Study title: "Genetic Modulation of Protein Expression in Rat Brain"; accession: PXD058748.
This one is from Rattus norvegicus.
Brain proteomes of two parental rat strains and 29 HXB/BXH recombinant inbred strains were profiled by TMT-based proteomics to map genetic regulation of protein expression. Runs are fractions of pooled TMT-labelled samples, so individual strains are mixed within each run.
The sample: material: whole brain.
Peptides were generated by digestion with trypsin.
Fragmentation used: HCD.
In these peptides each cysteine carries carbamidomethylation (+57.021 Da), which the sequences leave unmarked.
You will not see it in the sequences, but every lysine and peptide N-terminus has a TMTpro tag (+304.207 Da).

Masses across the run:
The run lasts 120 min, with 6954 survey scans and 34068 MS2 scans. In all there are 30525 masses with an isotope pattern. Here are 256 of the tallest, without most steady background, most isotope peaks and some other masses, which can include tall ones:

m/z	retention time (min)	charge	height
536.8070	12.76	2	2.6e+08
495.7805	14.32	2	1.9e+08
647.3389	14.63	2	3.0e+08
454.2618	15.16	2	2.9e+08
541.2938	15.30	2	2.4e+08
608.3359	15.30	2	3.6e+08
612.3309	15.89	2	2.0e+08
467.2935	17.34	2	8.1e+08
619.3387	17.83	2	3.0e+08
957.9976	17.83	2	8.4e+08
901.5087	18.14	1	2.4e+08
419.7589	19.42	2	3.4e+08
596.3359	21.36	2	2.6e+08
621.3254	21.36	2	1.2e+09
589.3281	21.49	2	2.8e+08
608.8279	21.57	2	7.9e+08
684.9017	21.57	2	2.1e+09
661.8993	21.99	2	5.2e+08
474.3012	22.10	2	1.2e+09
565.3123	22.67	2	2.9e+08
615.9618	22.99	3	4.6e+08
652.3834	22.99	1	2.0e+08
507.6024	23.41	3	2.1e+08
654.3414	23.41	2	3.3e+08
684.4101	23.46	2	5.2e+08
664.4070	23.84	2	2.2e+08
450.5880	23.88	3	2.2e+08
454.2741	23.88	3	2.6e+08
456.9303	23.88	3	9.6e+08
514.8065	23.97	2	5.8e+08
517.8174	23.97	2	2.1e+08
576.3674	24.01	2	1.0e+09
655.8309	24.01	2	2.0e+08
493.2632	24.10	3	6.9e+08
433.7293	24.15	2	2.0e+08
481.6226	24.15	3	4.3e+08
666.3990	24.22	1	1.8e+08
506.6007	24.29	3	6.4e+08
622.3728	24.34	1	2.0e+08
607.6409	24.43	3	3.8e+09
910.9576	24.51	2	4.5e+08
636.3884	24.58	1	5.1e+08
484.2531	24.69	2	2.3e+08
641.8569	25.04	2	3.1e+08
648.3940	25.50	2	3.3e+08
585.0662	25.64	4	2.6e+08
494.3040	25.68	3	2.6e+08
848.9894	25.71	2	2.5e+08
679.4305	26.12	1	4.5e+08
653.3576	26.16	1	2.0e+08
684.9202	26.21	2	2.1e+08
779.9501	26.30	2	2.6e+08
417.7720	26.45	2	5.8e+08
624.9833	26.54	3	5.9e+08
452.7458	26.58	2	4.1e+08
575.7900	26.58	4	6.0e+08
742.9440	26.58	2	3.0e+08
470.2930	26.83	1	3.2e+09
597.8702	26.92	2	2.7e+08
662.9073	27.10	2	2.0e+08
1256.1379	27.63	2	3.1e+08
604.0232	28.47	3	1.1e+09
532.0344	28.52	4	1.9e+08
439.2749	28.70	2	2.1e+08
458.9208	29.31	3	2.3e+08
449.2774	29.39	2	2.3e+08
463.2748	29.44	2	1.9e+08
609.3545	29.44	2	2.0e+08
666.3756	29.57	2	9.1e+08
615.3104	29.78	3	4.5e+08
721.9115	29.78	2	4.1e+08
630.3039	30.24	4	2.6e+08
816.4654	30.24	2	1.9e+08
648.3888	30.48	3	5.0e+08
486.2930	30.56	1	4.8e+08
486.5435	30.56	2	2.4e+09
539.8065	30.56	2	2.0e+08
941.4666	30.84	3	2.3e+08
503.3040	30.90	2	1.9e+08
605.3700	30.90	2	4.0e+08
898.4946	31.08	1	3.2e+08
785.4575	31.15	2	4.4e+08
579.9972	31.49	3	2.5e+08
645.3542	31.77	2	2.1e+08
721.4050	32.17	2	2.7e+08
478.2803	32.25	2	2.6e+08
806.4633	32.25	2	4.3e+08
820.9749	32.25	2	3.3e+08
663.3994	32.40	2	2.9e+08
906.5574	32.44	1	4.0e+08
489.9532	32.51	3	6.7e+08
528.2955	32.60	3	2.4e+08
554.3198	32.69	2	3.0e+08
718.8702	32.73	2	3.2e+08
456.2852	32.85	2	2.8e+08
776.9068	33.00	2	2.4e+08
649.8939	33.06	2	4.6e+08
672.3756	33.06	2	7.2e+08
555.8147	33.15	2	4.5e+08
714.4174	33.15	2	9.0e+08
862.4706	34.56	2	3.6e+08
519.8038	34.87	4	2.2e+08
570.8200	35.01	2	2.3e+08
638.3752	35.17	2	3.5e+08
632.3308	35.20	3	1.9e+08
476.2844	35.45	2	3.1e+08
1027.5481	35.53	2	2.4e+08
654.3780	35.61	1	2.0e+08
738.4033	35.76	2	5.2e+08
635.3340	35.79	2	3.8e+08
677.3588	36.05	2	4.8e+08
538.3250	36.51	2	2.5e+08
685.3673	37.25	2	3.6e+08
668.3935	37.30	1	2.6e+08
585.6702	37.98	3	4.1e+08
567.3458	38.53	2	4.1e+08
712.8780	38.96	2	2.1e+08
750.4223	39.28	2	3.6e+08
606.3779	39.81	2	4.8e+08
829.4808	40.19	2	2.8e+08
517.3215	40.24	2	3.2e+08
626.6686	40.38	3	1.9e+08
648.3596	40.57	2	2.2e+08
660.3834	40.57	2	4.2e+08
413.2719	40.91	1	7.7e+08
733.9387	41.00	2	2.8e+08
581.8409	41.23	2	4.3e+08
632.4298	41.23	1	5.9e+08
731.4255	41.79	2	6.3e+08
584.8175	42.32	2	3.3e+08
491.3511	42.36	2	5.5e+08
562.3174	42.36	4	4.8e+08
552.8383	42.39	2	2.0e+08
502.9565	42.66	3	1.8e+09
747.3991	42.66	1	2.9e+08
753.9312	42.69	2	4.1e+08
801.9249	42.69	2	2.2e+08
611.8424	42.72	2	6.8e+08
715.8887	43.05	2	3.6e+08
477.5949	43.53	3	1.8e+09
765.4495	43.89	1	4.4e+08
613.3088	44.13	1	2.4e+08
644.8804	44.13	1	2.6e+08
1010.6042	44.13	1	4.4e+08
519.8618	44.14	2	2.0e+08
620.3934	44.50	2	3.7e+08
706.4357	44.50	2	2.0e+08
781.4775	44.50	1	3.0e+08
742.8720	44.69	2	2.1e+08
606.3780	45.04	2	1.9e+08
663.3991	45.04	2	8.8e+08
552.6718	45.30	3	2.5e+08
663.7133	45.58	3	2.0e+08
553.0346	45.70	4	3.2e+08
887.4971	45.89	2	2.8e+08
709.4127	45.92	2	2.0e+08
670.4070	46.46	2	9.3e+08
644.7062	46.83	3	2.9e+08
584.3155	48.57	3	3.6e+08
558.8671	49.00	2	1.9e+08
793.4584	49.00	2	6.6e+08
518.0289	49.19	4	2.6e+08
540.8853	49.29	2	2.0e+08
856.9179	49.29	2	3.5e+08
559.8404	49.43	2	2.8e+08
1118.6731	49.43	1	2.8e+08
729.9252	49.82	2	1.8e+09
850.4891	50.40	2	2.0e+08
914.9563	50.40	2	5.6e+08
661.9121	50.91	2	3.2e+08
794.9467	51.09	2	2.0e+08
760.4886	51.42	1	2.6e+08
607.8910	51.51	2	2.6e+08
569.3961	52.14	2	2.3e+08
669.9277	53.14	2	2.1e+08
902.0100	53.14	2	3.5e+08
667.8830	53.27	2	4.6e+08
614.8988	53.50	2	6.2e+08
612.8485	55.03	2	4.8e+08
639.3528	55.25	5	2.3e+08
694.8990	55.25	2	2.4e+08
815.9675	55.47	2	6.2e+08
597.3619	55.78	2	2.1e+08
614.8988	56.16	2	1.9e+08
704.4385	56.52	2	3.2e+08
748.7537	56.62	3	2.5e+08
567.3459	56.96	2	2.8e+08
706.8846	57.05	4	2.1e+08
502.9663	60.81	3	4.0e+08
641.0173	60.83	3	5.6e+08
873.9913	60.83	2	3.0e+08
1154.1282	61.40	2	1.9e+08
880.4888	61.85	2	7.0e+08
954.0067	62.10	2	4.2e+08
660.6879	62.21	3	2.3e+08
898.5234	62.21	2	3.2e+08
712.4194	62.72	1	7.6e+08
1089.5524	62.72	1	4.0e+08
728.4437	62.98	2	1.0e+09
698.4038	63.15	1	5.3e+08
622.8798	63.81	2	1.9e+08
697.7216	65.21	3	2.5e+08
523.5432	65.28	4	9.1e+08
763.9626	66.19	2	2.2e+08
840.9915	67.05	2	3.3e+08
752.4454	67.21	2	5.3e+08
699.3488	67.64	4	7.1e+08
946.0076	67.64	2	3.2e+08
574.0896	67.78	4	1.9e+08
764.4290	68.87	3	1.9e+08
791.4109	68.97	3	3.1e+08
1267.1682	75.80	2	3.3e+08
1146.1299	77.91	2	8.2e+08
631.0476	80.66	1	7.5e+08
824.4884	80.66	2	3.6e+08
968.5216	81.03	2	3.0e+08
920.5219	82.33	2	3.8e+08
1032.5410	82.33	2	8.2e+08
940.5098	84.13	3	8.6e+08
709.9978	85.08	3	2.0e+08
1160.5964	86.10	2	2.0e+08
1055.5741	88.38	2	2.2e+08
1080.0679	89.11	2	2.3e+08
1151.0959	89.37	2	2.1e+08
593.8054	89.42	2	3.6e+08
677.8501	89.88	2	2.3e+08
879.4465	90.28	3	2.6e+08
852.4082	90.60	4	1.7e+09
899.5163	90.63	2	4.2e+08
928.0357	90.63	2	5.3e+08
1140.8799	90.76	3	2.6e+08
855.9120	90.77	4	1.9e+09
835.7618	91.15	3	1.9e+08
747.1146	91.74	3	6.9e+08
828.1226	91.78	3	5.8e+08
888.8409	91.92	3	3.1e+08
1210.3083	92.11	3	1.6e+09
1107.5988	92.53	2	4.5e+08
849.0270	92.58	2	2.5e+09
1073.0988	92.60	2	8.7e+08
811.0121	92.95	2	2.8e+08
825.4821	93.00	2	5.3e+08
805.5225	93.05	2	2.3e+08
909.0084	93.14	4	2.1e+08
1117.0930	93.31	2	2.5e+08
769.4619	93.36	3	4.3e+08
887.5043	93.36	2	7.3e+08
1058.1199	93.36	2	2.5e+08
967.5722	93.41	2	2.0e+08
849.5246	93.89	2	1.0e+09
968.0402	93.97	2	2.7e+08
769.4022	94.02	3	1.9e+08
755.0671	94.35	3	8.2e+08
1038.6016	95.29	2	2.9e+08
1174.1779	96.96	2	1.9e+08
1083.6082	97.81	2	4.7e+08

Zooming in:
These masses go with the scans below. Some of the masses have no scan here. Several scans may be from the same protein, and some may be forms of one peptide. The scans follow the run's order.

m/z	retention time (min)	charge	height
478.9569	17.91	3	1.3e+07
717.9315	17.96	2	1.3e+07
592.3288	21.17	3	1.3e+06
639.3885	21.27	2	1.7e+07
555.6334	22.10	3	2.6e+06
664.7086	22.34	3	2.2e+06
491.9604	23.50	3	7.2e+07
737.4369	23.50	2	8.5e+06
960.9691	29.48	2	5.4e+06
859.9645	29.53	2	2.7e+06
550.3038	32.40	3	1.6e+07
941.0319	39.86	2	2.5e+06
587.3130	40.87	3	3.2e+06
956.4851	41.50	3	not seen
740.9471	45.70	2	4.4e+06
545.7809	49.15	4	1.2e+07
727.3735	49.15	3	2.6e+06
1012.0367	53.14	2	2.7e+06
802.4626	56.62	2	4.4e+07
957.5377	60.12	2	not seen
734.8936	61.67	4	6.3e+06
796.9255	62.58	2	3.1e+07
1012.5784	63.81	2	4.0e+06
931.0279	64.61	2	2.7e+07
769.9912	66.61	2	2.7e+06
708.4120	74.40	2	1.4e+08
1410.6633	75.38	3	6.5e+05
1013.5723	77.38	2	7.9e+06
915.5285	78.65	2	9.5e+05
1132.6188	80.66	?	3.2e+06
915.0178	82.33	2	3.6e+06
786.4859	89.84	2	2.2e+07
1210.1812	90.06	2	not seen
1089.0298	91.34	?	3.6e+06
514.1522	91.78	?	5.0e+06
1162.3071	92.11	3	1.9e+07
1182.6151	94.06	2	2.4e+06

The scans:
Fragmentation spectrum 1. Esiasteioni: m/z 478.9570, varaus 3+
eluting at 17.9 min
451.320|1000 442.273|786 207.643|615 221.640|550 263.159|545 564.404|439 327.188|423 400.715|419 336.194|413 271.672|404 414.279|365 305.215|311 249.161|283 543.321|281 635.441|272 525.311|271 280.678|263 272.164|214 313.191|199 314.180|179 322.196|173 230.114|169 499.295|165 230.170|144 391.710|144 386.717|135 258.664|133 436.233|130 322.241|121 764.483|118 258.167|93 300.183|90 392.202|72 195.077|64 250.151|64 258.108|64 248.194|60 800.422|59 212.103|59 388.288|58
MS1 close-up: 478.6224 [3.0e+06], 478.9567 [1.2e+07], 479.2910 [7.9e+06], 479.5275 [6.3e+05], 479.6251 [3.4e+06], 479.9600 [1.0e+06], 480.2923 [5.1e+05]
What each peak is:
ion	m/z
y1	451.320
y2	564.404
y3	635.441
y4	764.483
b1	442.273
b1++	221.640
b2	543.321
b2++	272.164
b3++	336.194
b4	800.422
b4++	400.715
b5++	436.233
b2-H2O	525.311
b2-H2O++	263.159
b3-H2O++	327.188
b4-H2O++	391.710
b4-NH3++	392.202
a1	414.279
int TQ-H2O	212.103
int TQ	230.114
int QE	258.108
whole tag	305.215
Peptide call: HTQEALK
Confidence: 99%

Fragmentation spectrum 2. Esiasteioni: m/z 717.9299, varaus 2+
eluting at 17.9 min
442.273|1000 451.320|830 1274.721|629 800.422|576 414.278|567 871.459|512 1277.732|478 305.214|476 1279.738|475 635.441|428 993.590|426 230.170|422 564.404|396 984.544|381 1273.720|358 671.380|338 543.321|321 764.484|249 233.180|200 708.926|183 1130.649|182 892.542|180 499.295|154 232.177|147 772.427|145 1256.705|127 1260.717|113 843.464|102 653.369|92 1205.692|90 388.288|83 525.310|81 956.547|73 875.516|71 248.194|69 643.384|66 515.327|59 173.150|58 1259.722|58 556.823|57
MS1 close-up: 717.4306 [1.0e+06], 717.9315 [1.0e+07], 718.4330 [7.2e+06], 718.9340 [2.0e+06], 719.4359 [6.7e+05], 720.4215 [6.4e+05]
Same neutral mass as scan 1, at another charge and at about the same time. The peaks in common include scan 1's b1, b2, b4, y1, y2, y3 and y4.
What each peak is:
ion	m/z
y1	451.320
y2	564.404
y3	635.441
y4	764.484
y5	892.542
y6	993.590
b1	442.273
b2	543.321
b3	671.380
b4	800.422
b5	871.459
b6	984.544
y5-NH3	875.516
b2-H2O	525.310
b3-H2O	653.369
a1	414.278
a2	515.327
a3	643.384
a4	772.427
a5	843.464
a6	956.547
p-H2O++	708.926
whole tag	305.214
Peptide call: HTQEALK
Confidence: 99%

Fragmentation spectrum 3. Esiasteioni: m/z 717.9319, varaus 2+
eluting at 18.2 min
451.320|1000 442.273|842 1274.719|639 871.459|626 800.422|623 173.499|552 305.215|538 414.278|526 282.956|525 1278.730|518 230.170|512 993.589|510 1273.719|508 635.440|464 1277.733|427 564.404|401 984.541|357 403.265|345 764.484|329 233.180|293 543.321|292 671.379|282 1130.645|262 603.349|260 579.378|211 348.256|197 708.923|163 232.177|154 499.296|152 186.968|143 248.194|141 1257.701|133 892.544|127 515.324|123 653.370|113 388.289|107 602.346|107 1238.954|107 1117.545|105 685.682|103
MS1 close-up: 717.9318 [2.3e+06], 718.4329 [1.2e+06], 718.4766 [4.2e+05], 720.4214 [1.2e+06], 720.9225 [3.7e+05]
The same neutral mass as scan 1, at another charge and at about the same time. Recurring here: that scan's b1, b2, b4, y1, y2, y3 and y4.
What each peak is:
ion	m/z
y1	451.320
y2	564.404
y3	635.440
y4	764.484
y5	892.544
y6	993.589
b1	442.273
b2	543.321
b3	671.379
b4	800.422
b5	871.459
b6	984.541
b3-H2O	653.370
a1	414.278
a2	515.324
p-H2O++	708.923
whole tag	305.215
Peptide call: HTQEALK
Confidence: 99%

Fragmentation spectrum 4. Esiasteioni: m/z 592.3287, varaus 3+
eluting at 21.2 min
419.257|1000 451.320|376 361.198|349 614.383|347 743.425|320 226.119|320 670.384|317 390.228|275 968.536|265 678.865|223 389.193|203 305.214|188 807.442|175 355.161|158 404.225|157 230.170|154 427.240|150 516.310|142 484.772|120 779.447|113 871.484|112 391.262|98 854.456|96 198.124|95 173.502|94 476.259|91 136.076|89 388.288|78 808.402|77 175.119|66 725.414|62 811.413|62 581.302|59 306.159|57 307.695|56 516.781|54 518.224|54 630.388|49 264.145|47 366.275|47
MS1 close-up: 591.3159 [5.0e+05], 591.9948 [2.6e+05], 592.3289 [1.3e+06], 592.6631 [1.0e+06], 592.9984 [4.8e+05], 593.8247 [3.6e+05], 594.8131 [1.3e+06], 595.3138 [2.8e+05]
What each peak is:
ion	m/z
y1	451.320
y2	614.383
y2++	307.695
y3	743.425
y4	871.484
y5	968.536
y5++	484.772
y9++	678.865
b1	419.257
b2	516.310
b4	670.384
b5	807.442
b5++	404.225
b7++	516.781
b8++	581.302
y3-H2O	725.414
y4-NH3	854.456
y4-H2O++	427.240
y5-NH3++	476.259
a1	391.262
a5	779.447
int PQ-CO	198.124
int PQ	226.119
int PQE	355.161
int PPGH	389.193
int PQEY	518.224
immonium Y	136.076
whole tag	305.214
Peptide call: NPPGHPQEYK
Confidence: 99%

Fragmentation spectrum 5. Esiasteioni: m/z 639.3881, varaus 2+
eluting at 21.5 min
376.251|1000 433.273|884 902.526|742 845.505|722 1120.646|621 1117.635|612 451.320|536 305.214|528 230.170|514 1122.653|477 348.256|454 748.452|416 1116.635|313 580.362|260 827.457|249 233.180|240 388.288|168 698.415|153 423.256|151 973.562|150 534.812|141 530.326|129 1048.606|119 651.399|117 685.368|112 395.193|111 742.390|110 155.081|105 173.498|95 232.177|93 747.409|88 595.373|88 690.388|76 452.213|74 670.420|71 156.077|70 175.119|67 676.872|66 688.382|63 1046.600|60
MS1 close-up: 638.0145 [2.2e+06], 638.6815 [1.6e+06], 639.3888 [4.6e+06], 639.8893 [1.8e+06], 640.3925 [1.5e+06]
What each peak is:
ion	m/z
y1	451.320
y2	580.362
y3	651.399
y4	748.452
y5	845.505
y5++	423.256
y6	902.526
b1	376.251
b2	433.273
b3	530.326
b5	698.415
b6	827.457
a1	348.256
a5	670.420
int GP	155.081
int PPAE	395.193
whole tag	305.214
Peptide call: AGPPAEK
Confidence: 99%

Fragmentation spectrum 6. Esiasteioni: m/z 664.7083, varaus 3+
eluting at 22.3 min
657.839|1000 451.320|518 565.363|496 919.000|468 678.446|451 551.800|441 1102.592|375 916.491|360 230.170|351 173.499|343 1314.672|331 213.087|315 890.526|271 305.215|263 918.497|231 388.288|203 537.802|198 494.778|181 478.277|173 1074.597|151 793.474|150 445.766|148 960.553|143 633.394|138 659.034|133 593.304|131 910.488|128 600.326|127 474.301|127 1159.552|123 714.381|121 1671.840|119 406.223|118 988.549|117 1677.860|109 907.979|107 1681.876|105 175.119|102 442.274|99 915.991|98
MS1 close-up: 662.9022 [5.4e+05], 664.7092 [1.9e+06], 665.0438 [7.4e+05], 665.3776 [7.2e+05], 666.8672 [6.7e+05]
What each peak is:
ion	m/z
y1	451.320
y2	565.363
y3	678.446
y4	793.474
y5	890.526
y5++	445.766
b7	988.549
b7++	494.778
b8	1102.592
b8++	551.800
b9++	600.326
b10	1314.672
b10++	657.839
b11++	714.381
a7	960.553
a8	1074.597
p-NH3+++	659.034
int PD	213.087
whole tag	305.215
Peptide call: NRPSSAANPDLNK
Confidence: 99%

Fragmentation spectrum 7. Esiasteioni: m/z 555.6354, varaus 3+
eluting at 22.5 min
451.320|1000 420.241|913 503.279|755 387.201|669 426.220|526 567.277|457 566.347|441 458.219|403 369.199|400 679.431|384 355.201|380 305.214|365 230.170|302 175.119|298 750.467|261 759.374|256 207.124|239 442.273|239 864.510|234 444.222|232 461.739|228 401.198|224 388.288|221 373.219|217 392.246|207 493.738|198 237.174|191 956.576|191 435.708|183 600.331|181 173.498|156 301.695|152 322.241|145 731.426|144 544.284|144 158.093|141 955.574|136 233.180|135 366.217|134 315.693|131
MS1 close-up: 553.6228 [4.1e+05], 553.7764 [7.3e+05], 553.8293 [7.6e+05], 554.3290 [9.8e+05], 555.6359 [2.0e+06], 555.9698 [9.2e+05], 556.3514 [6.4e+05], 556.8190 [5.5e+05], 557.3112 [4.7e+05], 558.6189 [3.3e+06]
What each peak is:
ion	m/z
y1	451.320
y2	566.347
y3	679.431
y4	750.467
y5	864.510
b1	420.241
b2	567.277
b4++	401.198
b5++	458.219
b6++	493.738
b2-CH4SO	503.279
b3-CH4SO	600.331
a1	392.246
whole tag	305.214
Peptide call: DM[Oxidation]PHNALDK
Confidence: 99%

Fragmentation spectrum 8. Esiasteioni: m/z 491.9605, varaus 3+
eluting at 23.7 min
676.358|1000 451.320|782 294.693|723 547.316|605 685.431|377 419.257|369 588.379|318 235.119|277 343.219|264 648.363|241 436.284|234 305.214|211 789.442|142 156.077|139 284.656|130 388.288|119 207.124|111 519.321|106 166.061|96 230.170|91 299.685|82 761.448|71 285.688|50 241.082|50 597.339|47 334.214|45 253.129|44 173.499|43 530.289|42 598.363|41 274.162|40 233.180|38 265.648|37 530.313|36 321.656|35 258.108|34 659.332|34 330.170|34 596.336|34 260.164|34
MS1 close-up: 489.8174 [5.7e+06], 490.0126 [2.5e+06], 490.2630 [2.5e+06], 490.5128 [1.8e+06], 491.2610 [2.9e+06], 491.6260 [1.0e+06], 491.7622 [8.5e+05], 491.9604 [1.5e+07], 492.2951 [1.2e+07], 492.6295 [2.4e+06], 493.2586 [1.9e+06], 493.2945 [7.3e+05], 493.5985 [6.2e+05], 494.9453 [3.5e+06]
What each peak is:
ion	m/z
y1	451.320
y2	588.379
y2++	294.693
y3	685.431
y3++	343.219
b1	419.257
b2	547.316
b3	676.358
b4	789.442
b2-NH3	530.289
b3-NH3	659.332
a2	519.321
a3	648.363
a4	761.448
int PH-CO	207.124
int PH	235.119
int QE	258.108
whole tag	305.214
Peptide call: NQEIPHK
Confidence: 99%

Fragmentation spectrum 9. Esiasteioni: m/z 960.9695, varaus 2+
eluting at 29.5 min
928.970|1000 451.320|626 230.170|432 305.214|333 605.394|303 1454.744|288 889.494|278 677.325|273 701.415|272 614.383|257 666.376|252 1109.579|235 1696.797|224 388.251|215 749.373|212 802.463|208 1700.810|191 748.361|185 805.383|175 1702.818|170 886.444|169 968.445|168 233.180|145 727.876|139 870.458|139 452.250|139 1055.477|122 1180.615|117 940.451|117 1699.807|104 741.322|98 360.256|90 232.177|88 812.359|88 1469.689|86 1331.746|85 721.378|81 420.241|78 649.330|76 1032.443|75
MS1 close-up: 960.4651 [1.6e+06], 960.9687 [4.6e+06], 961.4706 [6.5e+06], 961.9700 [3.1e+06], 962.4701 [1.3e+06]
What each peak is:
ion	m/z
y1	451.320
y2	614.383
y3	701.415
y4	802.463
y5	889.494
y7	1109.579
y8	1180.615
y10	1469.689
b1	452.250
b3	741.322
b4	812.359
b6	1032.443
b3-CH4SO	677.325
b4-CH4SO	748.361
b5-CH4SO	805.383
b6-CH4SO	968.445
b7-CH4SO	1055.477
p-CH4SO++	928.970
whole tag	305.214
Peptide call: M[Oxidation]CEAGYSTSYK
Confidence: 99%

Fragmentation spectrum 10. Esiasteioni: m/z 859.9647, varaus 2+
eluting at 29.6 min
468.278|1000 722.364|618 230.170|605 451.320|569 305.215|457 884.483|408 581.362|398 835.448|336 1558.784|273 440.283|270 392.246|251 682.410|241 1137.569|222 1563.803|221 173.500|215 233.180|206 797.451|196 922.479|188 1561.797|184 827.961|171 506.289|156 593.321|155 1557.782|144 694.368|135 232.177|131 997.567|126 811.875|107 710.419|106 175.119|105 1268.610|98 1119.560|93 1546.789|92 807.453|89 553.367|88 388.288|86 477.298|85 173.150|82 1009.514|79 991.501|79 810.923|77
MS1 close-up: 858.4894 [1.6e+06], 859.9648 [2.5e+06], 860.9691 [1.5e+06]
What each peak is:
ion	m/z
y1	451.320
y3	710.419
y4	797.451
y5	884.483
y6	997.567
b1	392.246
b2	506.289
b3	593.321
b4	722.364
b5	835.448
b6	922.479
b7	1009.514
b8	1137.569
b9	1268.610
b7-H2O	991.501
b8-H2O	1119.560
a4	694.368
a5	807.453
whole tag	305.215
Peptide call: SNSEISSQMK
Confidence: 99%

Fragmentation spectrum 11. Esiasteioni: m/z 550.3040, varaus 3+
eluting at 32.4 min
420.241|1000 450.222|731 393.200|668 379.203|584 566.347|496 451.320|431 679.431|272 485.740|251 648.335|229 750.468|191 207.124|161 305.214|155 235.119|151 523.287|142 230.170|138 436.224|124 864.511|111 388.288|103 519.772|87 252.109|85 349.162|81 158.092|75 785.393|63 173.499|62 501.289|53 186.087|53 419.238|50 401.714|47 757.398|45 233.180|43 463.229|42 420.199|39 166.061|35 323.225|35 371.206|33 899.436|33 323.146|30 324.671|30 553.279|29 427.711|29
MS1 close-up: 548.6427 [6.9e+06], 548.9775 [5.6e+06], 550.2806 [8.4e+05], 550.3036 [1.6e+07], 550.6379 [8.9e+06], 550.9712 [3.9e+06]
Relative to scan 7, this peptide measures about 15.99 Da lighter. The peaks in common include scan 7's b1, y1, y2, y3, y4 and y5. Moved by the same mass, divided by the ion's charge: that scan's b4++ to 393.200, b5++ to 450.222, b6++ to 485.740.
What each peak is:
ion	m/z
y1	451.320
y2	566.347
y3	679.431
y4	750.468
y5	864.511
y6++	501.289
b1	420.241
b3	648.335
b4	785.393
b4++	393.200
b5	899.436
b5++	450.222
b6++	485.740
a2	523.287
a4	757.398
int NA-CO	158.092
int NA	186.087
int PH-CO	207.124
int PH	235.119
int HN	252.109
int HNA	323.146
int PHN	349.162
int PHNA	420.199
whole tag	305.214
Peptide call: DMPHNALDK
Confidence: 99%

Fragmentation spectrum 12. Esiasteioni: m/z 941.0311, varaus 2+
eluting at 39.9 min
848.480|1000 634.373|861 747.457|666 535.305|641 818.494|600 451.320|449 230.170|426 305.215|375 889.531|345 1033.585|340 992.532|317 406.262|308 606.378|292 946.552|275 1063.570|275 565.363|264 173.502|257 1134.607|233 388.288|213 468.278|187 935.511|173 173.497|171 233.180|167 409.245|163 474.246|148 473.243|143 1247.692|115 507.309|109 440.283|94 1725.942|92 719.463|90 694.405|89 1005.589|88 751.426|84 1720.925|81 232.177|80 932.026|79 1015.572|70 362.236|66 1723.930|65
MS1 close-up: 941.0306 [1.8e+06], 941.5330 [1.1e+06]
What each peak is:
ion	m/z
y1	451.320
y2	565.363
y3	694.405
y4	751.426
y5	848.480
y6	935.511
y7	992.532
y8	1063.570
y9	1134.607
y10	1247.692
b1	406.262
b2	535.305
b3	634.373
b4	747.457
b5	818.494
b6	889.531
b7	946.552
b8	1033.585
b8-H2O	1015.572
a2	507.309
a3	606.378
a4	719.463
a8	1005.589
p-H2O++	932.026
whole tag	305.215
Peptide call: TEVLAAGSPGENK
Confidence: 99%

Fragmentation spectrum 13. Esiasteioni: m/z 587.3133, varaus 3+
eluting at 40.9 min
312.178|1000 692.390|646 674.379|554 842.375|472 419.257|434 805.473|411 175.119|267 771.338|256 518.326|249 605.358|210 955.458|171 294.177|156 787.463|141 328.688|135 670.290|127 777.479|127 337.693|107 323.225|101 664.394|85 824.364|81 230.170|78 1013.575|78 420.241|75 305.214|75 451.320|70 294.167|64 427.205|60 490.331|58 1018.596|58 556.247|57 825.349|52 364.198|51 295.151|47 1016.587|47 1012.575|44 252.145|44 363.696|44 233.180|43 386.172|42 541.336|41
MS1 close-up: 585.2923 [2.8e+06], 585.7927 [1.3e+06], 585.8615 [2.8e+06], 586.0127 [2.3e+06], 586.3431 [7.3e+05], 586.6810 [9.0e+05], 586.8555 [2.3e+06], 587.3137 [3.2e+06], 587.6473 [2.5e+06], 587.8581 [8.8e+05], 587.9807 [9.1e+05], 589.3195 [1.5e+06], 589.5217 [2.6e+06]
What each peak is:
ion	m/z
y1	175.119
y2	312.178
y3	427.205
y4	556.247
y5	670.290
y6	771.338
y6++	386.172
y7	842.375
y8	955.458
b1	419.257
b2	518.326
b3	605.358
b4	692.390
b5	805.473
y2-H2O	294.167
y2-NH3	295.151
y7-H2O	824.364
y7-NH3	825.349
b4-H2O	674.379
b5-H2O	787.463
a2	490.331
a4	664.394
a5	777.479
whole tag	305.214
Peptide call: NVSSLIATNEDHR
Confidence: 99%

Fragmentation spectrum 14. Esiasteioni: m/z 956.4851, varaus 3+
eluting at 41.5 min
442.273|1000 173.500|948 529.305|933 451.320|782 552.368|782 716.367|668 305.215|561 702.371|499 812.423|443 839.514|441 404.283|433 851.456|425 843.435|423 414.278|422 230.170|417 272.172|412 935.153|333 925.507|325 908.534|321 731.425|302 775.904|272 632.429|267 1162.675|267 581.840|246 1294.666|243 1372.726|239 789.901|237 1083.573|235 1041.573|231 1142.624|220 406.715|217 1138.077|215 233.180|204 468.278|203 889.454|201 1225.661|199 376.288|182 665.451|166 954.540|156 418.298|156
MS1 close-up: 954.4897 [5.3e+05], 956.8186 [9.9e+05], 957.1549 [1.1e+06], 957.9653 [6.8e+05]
What each peak is:
ion	m/z
y1	451.320
y2	552.368
y3	665.451
y5	839.514
y6	954.540
y7	1041.573
y8	1142.624
b1	442.273
b2	529.305
b5	812.423
b5++	406.715
b6	925.507
b8	1083.573
b11	1294.666
b12++	716.367
b13++	789.901
y9-CH4SO	1225.661
y10-CH4SO	1372.726
a1	414.278
p-CH4SO+++	935.153
whole tag	305.215
Peptide call: HSPGEITGPGGHFM[Oxidation]TSDSSLTK
Confidence: 99%

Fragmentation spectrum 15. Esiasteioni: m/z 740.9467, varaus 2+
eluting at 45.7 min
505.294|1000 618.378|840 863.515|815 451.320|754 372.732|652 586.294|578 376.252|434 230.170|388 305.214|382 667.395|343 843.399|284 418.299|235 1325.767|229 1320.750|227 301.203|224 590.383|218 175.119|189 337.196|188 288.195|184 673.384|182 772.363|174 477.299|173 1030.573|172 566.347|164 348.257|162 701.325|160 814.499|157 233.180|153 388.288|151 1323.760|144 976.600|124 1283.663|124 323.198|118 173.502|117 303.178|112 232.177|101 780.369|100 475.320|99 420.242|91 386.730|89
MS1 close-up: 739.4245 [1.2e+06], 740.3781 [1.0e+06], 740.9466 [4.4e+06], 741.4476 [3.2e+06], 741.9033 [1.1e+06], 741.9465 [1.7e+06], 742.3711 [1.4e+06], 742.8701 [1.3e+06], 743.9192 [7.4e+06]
What each peak is:
ion	m/z
y1	451.320
y2	566.347
y3	667.395
y5	863.515
y6	976.600
b1	376.252
b2	505.294
b3	618.378
b5	814.499
b7	1030.573
a1	348.257
a2	477.299
a3	590.383
whole tag	305.214
Peptide call: AELPVTDK
Confidence: 99%

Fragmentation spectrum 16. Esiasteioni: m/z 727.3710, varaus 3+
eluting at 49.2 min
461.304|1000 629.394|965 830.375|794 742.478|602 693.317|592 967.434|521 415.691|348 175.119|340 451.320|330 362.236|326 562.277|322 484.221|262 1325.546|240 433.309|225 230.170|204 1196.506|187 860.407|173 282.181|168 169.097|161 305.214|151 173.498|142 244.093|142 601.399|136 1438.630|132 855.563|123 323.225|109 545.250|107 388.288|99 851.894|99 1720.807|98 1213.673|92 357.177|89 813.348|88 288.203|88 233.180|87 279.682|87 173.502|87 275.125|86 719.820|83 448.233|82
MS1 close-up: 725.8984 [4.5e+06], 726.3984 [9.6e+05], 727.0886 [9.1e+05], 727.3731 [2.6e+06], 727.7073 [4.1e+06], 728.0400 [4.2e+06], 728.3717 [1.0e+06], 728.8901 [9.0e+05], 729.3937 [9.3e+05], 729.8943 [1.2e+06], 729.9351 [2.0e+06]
What each peak is:
ion	m/z
y1	175.119
y2	288.203
y3	448.233
y4	562.277
y5	693.317
y6	830.375
y6++	415.691
y7	967.434
y7++	484.221
y9	1196.506
y10	1325.546
y11	1438.630
y11++	719.820
y14++	860.407
b1	362.236
b2	461.304
b4	629.394
b5	742.478
b6	855.563
b9	1213.673
y4-NH3	545.250
y6-NH3	813.348
y14-NH3++	851.894
a2	433.309
a4	601.399
int PA	169.097
int EN	244.093
int HH	275.125
int PAL	282.181
int IEN	357.177
whole tag	305.214
Peptide call: GVPALIENDHHMNCIR
Confidence: 99%

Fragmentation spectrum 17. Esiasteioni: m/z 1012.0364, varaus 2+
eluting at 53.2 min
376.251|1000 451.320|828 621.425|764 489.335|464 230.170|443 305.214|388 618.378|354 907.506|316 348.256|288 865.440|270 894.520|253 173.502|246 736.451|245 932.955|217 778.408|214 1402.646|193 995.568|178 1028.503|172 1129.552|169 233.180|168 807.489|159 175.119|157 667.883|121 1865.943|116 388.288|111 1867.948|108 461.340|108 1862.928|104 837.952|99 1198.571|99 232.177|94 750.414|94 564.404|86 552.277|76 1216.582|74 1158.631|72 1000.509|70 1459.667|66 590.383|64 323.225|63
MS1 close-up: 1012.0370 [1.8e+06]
What each peak is:
ion	m/z
y1	451.320
y2	564.404
y3	621.425
y4	736.451
y5	807.489
y6	894.520
y7	995.568
y8	1158.631
b1	376.251
b2	489.335
b3	618.378
b4	778.408
b5	865.440
b6	1028.503
b7	1129.552
b8	1216.582
b10	1402.646
b11	1459.667
b8-H2O	1198.571
a1	348.256
a2	461.340
a3	590.383
a4	750.414
a6	1000.509
whole tag	305.214
Peptide call: AIECSYTSADGLK
Confidence: 99%

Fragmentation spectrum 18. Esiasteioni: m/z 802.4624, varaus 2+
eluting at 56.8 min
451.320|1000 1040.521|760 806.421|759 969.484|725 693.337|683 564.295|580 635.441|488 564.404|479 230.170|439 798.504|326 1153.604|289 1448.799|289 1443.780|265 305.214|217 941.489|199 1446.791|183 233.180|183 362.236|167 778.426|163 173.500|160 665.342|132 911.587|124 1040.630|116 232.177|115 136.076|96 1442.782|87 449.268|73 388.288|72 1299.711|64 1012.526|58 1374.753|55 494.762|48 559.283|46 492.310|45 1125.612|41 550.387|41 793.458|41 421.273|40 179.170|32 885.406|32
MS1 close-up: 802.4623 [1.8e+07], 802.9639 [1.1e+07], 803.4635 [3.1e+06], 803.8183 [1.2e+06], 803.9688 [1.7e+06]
What each peak is:
ion	m/z
y1	451.320
y2	564.404
y3	635.441
y4	798.504
y5	911.587
y6	1040.630
b1	362.236
b2	449.268
b3	564.295
b4	693.337
b5	806.421
b6	969.484
b7	1040.521
b8	1153.604
a2	421.273
a4	665.342
a5	778.426
a6	941.489
a7	1012.526
a8	1125.612
p-H2O++	793.458
immonium Y	136.076
whole tag	305.214
Peptide call: GSDELYAIK
Confidence: 99%

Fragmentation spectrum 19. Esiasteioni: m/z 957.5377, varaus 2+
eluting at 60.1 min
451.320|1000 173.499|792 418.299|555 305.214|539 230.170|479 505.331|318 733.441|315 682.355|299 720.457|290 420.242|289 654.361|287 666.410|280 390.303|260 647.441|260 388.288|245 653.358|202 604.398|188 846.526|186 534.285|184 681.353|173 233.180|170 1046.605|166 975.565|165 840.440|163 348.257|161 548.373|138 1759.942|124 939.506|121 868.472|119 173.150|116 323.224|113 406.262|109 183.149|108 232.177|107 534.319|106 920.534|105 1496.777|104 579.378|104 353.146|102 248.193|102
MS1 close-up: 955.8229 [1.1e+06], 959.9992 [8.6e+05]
What each peak is:
ion	m/z
y1	451.320
y2	579.378
y3	666.410
y5	868.472
y6	939.506
y11	1496.777
b1	418.299
b2	505.331
b3	604.398
b4	733.441
b5	846.526
b6	975.565
b7	1046.605
a1	390.303
whole tag	305.214
Peptide call: LSVELEASDSQK
Confidence: 99%

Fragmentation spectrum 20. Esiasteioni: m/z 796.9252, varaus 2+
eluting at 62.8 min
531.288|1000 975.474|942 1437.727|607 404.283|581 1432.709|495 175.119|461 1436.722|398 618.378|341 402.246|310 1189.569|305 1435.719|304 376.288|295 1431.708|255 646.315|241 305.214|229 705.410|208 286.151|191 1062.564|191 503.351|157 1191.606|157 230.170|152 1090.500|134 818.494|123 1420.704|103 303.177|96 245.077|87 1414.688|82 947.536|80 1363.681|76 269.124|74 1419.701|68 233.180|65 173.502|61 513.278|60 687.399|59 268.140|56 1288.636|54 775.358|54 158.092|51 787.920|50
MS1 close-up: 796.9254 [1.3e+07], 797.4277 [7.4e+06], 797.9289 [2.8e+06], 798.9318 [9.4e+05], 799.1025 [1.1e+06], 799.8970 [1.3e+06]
What each peak is:
ion	m/z
y1	175.119
y2	303.177
y3	402.246
y4	531.288
y5	646.315
y6	775.358
y8	975.474
y9	1090.500
y10	1189.569
b1	404.283
b2	503.351
b3	618.378
b4	705.410
b5	818.494
b6	947.536
b7	1062.564
b8	1191.606
y1-NH3	158.092
y2-NH3	286.151
y4-H2O	513.278
b4-H2O	687.399
a1	376.288
p-H2O++	787.920
int ED	245.077
whole tag	305.214
Peptide call: VVDSIEDEVQR
Confidence: 99%

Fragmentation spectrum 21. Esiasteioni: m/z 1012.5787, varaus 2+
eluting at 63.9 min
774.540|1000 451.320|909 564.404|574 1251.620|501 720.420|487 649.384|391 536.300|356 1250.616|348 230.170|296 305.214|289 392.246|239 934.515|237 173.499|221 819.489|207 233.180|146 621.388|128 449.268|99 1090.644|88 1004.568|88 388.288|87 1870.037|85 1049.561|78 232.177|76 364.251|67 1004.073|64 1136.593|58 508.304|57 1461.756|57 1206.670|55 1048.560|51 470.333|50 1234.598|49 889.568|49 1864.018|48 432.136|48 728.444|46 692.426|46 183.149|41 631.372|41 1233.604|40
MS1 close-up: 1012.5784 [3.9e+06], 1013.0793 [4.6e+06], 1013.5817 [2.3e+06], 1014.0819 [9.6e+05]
What each peak is:
ion	m/z
y1	451.320
y2	564.404
y4	774.540
y5	889.568
y7	1090.644
b1	392.246
b2	449.268
b3	536.300
b4	649.384
b5	720.420
b6	819.489
b7	934.515
b8	1048.560
b10	1250.616
b4-H2O	631.372
a1	364.251
a3	508.304
a4	621.388
a5	692.426
p-NH3++	1004.073
int DNSD	432.136
whole tag	305.214
p-NH3++ isotope	1004.568
b10 isotope	1251.620
Peptide call: SGSLAVDNSDPILK
Confidence: 99%

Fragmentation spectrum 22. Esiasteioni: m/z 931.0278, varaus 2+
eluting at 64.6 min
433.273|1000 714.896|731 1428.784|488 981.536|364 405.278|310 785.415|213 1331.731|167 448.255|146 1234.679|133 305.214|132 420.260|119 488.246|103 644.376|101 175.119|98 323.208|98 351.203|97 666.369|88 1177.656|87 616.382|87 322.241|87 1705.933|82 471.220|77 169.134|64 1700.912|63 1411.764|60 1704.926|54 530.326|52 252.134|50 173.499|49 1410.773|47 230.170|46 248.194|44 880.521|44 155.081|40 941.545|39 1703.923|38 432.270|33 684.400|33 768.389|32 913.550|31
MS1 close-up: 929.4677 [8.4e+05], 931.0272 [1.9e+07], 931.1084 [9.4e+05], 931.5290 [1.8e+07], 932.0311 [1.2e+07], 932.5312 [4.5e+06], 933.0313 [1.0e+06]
What each peak is:
ion	m/z
y1	175.119
y4	488.246
y7	785.415
y9	981.536
y11	1177.656
y12	1234.679
y13	1331.731
y13++	666.369
y14	1428.784
y14++	714.896
b1	433.273
b2	530.326
b4	684.400
b6	880.521
y4-NH3	471.220
y7-NH3	768.389
y14-H2O	1410.773
y14-NH3	1411.764
a1	405.278
int PG	155.081
int PPG	252.134
int PGPV	351.203
int PPGPV	448.255
whole tag	305.214
Peptide call: QPPGPVPVPSLPSER
Confidence: 99%

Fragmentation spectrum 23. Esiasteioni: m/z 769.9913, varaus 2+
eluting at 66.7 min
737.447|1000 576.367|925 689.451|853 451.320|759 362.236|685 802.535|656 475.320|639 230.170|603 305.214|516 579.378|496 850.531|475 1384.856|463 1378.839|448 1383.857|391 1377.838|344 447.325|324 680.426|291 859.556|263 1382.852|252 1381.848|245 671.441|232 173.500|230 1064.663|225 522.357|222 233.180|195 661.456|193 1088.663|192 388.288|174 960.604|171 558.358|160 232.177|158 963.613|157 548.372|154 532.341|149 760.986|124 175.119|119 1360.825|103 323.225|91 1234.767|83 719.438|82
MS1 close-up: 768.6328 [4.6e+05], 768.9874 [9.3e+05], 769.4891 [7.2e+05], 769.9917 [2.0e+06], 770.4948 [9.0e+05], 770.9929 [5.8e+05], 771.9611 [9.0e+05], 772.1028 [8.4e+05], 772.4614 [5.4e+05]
What each peak is:
ion	m/z
y1	451.320
y2	579.378
y3	680.426
y4	737.447
y5	850.531
y6	963.613
b3	576.367
b4	689.451
b5	802.535
b6	859.556
b7	960.604
b8	1088.663
y4-H2O	719.438
b3-H2O	558.358
b4-H2O	671.441
a3	548.372
a4	661.456
p-H2O++	760.986
whole tag	305.214
Peptide call: LASLLGTQK
Confidence: 65%
Lower-ranked matches: LASLGLTQK, 10%
The order of two neighbouring residues is in doubt.

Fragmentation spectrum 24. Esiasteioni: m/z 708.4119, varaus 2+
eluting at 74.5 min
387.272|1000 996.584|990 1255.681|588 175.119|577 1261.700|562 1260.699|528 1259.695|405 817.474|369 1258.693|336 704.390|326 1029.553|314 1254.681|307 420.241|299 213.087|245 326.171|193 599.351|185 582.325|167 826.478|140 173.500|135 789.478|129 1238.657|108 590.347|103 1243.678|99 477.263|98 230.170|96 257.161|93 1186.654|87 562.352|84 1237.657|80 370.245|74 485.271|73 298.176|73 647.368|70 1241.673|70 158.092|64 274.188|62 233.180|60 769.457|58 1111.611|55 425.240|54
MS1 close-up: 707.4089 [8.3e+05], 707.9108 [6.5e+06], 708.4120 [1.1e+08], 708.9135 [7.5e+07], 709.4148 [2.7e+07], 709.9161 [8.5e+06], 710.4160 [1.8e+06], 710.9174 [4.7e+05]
What each peak is:
ion	m/z
y1	175.119
y2	274.188
y3	387.272
y5	599.351
y7	769.457
y8	826.478
y10	996.584
b1	420.241
b2	477.263
b3	590.347
b4	647.368
b5	704.390
b6	817.474
b8	1029.553
y1-NH3	158.092
y2-NH3	257.161
y3-NH3	370.245
y4-NH3	485.271
y5-NH3	582.325
a3	562.352
a6	789.478
int PD	213.087
int LPD	326.171
int PDIV	425.240
Peptide call: DGLGGLPDIVR
Confidence: 99%

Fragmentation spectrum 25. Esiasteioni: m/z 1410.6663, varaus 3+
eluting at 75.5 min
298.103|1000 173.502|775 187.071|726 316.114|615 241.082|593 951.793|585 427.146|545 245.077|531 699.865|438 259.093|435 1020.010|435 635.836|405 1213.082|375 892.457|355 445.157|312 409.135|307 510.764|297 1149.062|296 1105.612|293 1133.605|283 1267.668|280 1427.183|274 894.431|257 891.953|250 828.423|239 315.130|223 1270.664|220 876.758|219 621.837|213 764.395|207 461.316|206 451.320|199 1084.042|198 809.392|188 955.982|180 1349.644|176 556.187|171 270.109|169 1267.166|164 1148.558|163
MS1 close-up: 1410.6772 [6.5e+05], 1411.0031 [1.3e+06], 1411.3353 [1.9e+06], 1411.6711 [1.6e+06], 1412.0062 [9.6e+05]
What each peak is:
ion	m/z
b1	461.316
b5	892.457
b6++	510.764
b7	1133.605
b8	1270.664
b8++	635.836
b9++	699.865
b12++	891.953
b13++	955.982
b14++	1020.010
b15++	1084.042
b16++	1148.558
b17++	1213.082
b20++	1349.644
y2-H2O	245.077
b22-NH3++	1427.183
a7	1105.612
int GEE-H2O	298.103
int QGE	315.130
int GEE	316.114
int GEEE	445.157
b16++ isotope	1149.062
Peptide call: RAACEQLHQQQQQQQEETTAATLLLQGEEEGEED
Confidence: 90%

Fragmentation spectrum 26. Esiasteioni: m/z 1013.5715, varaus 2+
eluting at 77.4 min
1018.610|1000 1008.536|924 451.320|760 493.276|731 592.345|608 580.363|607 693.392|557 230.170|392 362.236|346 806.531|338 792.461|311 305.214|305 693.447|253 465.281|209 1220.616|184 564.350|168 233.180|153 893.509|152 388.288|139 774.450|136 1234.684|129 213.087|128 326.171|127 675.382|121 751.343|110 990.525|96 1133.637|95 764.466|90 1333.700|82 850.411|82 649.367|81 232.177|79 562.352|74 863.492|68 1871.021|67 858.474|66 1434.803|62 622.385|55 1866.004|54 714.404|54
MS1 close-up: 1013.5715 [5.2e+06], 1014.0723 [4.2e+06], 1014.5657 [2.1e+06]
What each peak is:
ion	m/z
y1	451.320
y2	580.363
y3	693.447
y4	806.531
y6	1018.610
y7	1133.637
y8	1234.684
y10	1434.803
b1	362.236
b2	493.276
b3	592.345
b4	693.392
b5	792.461
b6	893.509
b7	1008.536
b9	1220.616
b10	1333.700
y2-H2O	562.352
b4-H2O	675.382
b5-H2O	774.450
b7-H2O	990.525
a2	465.281
a3	564.350
a5	764.466
int DP	213.087
int PDL	326.171
whole tag	305.214
Peptide call: GMVTVTDPDLIEK
Confidence: 99%

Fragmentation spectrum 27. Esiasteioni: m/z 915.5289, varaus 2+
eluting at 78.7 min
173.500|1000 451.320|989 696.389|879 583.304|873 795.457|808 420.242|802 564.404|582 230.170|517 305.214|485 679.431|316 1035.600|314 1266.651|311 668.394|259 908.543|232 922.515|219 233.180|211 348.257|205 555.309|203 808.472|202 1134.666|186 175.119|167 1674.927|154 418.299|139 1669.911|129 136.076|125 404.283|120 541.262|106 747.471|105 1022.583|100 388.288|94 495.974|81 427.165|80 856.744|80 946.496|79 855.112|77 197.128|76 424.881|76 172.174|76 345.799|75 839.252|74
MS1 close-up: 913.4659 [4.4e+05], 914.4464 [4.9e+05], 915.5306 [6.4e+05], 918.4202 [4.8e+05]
What each peak is:
ion	m/z
y1	451.320
y2	564.404
y3	679.431
y4	808.472
y5	922.515
y6	1035.600
y7	1134.666
b1	420.242
b2	583.304
b3	696.389
b4	795.457
b5	908.543
b6	1022.583
b8	1266.651
a2	555.309
a3	668.394
immonium Y	136.076
whole tag	305.214
Peptide call: DYIVLNEDLK
Confidence: 99%

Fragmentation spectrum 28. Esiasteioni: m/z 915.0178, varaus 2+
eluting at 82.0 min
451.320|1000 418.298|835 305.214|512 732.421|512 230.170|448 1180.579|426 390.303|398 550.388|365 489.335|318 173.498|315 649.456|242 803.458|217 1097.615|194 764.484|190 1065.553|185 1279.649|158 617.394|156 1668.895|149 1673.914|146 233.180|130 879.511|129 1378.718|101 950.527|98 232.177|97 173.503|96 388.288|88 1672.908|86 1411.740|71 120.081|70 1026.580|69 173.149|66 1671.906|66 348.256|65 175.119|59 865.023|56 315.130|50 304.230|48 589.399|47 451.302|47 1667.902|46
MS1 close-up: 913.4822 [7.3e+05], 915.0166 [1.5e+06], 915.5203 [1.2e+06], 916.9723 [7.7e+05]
What each peak is:
ion	m/z
y1	451.320
y2	550.388
y3	649.456
y4	764.484
y5	879.511
y6	1026.580
y7	1097.615
y10	1411.740
b1	418.298
b2	489.335
b3	617.394
b4	732.421
b5	803.458
b6	950.527
b7	1065.553
b8	1180.579
b9	1279.649
b10	1378.718
a1	390.303
a3	589.399
int AQD	315.130
immonium F	120.081
whole tag	305.214
Peptide call: IAQDAFDDVVK
Confidence: 99%

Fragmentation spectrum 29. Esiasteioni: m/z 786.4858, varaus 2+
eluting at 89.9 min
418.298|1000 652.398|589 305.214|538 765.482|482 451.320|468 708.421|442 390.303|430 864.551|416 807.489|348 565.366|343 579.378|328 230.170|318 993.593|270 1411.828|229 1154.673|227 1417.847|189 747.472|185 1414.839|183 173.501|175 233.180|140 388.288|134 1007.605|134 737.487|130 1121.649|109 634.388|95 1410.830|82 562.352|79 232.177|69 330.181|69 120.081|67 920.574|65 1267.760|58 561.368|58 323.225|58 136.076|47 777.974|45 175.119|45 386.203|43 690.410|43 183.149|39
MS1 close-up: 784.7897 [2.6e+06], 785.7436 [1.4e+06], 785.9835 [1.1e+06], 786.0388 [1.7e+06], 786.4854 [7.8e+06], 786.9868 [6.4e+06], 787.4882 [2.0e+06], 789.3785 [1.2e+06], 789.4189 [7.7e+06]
What each peak is:
ion	m/z
y1	451.320
y2	579.378
y3	708.421
y4	807.489
y5	920.574
y6	1007.605
y7	1154.673
b1	418.298
b2	565.366
b3	652.398
b4	765.482
b5	864.551
b6	993.593
b7	1121.649
y2-H2O	561.368
y2-NH3	562.352
y3-H2O	690.410
b3-H2O	634.388
b4-H2O	747.472
a1	390.303
a4	737.487
p-NH3++	777.974
immonium F	120.081
whole tag	305.214
Peptide call: IFSIVEQK
Confidence: 99%

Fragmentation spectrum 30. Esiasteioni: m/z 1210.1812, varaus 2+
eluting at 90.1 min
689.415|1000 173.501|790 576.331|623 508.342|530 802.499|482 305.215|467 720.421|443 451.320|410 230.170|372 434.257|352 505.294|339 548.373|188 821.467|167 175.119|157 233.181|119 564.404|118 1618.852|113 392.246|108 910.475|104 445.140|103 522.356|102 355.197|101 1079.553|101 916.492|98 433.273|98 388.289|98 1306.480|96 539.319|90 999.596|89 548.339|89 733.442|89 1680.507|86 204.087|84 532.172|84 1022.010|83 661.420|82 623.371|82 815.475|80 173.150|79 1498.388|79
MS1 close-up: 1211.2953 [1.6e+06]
What each peak is:
ion	m/z
y1	451.320
y2	508.342
y3	623.371
y4	720.421
y5	821.467
y7	1079.553
b1	434.257
b2	505.294
b3	576.331
b4	689.415
b5	802.499
a3	548.339
a4	661.420
int LPSG	355.197
int PSGLAL	539.319
whole tag	305.215
Peptide call: EAALLPSGLALEETPDGK
Confidence: 99%

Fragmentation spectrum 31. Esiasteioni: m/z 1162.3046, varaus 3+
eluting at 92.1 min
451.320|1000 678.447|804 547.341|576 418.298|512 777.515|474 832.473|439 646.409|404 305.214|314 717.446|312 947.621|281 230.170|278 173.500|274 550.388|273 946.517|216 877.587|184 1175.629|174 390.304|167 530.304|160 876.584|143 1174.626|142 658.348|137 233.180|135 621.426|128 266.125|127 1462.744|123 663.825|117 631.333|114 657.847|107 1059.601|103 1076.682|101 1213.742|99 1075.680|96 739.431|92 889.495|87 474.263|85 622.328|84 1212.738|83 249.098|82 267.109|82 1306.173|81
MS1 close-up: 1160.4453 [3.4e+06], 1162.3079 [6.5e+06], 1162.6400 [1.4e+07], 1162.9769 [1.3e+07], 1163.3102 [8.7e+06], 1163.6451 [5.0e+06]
What each peak is:
ion	m/z
y1	451.320
y2	550.388
y3	621.426
y4	678.447
y5	777.515
y6	876.584
y7	947.621
y8	1075.680
y9	1212.738
b1	418.298
b2	547.341
b3	646.409
b4	717.446
b5	832.473
b6	889.495
b7	946.517
b8	1059.601
b9	1174.626
a1	390.304
int EH-H2O	249.098
int HQ	266.125
int EH	267.109
whole tag	305.214
y8 isotope	1076.682
b9 isotope	1175.629
y9 isotope	1213.742
Peptide call: LEVADGGLDSAELATQLGVEHQAVVGAVK
Confidence: 99%

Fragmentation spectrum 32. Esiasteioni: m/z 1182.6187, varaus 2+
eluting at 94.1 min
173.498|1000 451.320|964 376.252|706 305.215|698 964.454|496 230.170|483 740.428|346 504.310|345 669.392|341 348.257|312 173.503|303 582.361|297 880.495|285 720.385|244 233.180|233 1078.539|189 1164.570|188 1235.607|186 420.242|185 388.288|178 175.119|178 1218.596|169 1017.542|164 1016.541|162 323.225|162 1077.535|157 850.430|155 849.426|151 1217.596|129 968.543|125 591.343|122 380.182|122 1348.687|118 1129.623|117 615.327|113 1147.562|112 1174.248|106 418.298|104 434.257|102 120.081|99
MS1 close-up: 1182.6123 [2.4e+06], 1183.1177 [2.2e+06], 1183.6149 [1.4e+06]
What each peak is:
ion	m/z
y1	451.320
y2	582.361
y3	669.392
y4	740.428
y6	1016.541
y7	1129.623
b1	376.252
b2	504.310
b3	591.343
b4	720.385
b5	849.426
b6	964.454
b7	1077.535
b8	1164.570
b9	1235.607
b10	1348.687
b9-H2O	1217.596
a1	348.257
immonium F	120.081
whole tag	305.215
b5 isotope	850.430
y6 isotope	1017.542
b7 isotope	1078.539
b9-H2O isotope	1218.596
Peptide call: AQSEEDLSALFEASMK
Confidence: 99%

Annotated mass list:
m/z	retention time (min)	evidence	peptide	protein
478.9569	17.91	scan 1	HTQEALK	Map1a
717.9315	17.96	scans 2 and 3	HTQEALK	Map1a
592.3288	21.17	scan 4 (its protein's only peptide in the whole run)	NPPGHPQEYK	Ano6 (rests on one peptide)
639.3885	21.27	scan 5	AGPPAEK	Map1a
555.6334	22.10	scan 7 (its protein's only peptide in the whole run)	DM[Oxidation]PHNALDK	Ptk2b (rests on one peptide)
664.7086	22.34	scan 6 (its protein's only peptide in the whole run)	NRPSSAANPDLNK	Ccdc181 (rests on one peptide)
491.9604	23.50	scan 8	NQEIPHK	Ppp6c
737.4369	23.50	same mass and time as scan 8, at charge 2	NQEIPHK	Ppp6c
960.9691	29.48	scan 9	M[Oxidation]CEAGYSTSYK	Ctsb
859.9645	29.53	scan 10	SNSEISSQMK	Apc
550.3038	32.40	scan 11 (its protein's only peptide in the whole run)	DMPHNALDK	Ptk2b (rests on one peptide)
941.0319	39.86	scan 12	TEVLAAGSPGENK	Cnnm2
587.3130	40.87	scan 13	NVSSLIATNEDHR	Apc
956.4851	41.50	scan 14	HSPGEITGPGGHFM[Oxidation]TSDSSLTK	Map1a
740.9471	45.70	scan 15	AELPVTDK	Nup214
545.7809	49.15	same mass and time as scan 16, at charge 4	GVPALIENDHHMNCIR	Agl
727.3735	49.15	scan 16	GVPALIENDHHMNCIR	Agl
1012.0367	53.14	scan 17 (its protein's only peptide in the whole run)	AIECSYTSADGLK	Dhcr7 (rests on one peptide)
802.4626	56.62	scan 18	GSDELYAIK	Prkcg
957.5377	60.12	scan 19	LSVELEASDSQK	Efr3a
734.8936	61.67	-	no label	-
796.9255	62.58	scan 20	VVDSIEDEVQR	Farsa
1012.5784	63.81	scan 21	SGSLAVDNSDPILK	Agl
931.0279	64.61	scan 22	QPPGPVPVPSLPSER	Git1
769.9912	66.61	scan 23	LASLLGTQK (uncertain)	-
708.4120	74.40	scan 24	DGLGGLPDIVR	Usp5
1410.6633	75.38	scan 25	RAACEQLHQQQQQQQEETTAATLLLQGEEEGEED	RCG49429 (A6J305)
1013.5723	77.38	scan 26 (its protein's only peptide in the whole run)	GMVTVTDPDLIEK	Uba6 (rests on one peptide)
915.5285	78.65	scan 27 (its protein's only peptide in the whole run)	DYIVLNEDLK	RT1-CE16 (rests on one peptide)
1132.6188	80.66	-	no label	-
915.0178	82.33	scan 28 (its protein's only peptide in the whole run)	IAQDAFDDVVK	Fmnl2 (rests on one peptide)
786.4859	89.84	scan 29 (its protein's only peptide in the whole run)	IFSIVEQK	Hars1 (rests on one peptide)
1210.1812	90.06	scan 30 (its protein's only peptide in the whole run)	EAALLPSGLALEETPDGK	Mdga1 (rests on one peptide)
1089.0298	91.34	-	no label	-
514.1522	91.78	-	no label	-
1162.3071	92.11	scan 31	LEVADGGLDSAELATQLGVEHQAVVGAVK	Farsa
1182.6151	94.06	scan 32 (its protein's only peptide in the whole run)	AQSEEDLSALFEASMK	Adhfe1 (rests on one peptide)

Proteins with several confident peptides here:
- Scans 1, 2, 3, 5 and 14: 3 peptides of Microtubule-associated protein 1A (Map1a, P34926). These scans cover residues 682-688, 1279-1300 and 1412-1418 of its 2774 residues.
- Scans 10 and 13: 2 peptides of Adenomatous polyposis coli protein (Apc, P70478). These scans cover residues 639-651 and 2205-2214 of its 2842 residues.
- Scans 16 and 21: 2 peptides of Glycogen debranching enzyme (Agl, A6HVA9). These scans cover residues 270-285 and 876-889 of its 1532 residues.
- Scans 20 and 31: 2 peptides of Phenylalanine--tRNA ligase alpha subunit (Farsa, Q505J8). These scans cover residues 14-42 and 128-138 of its 508 residues.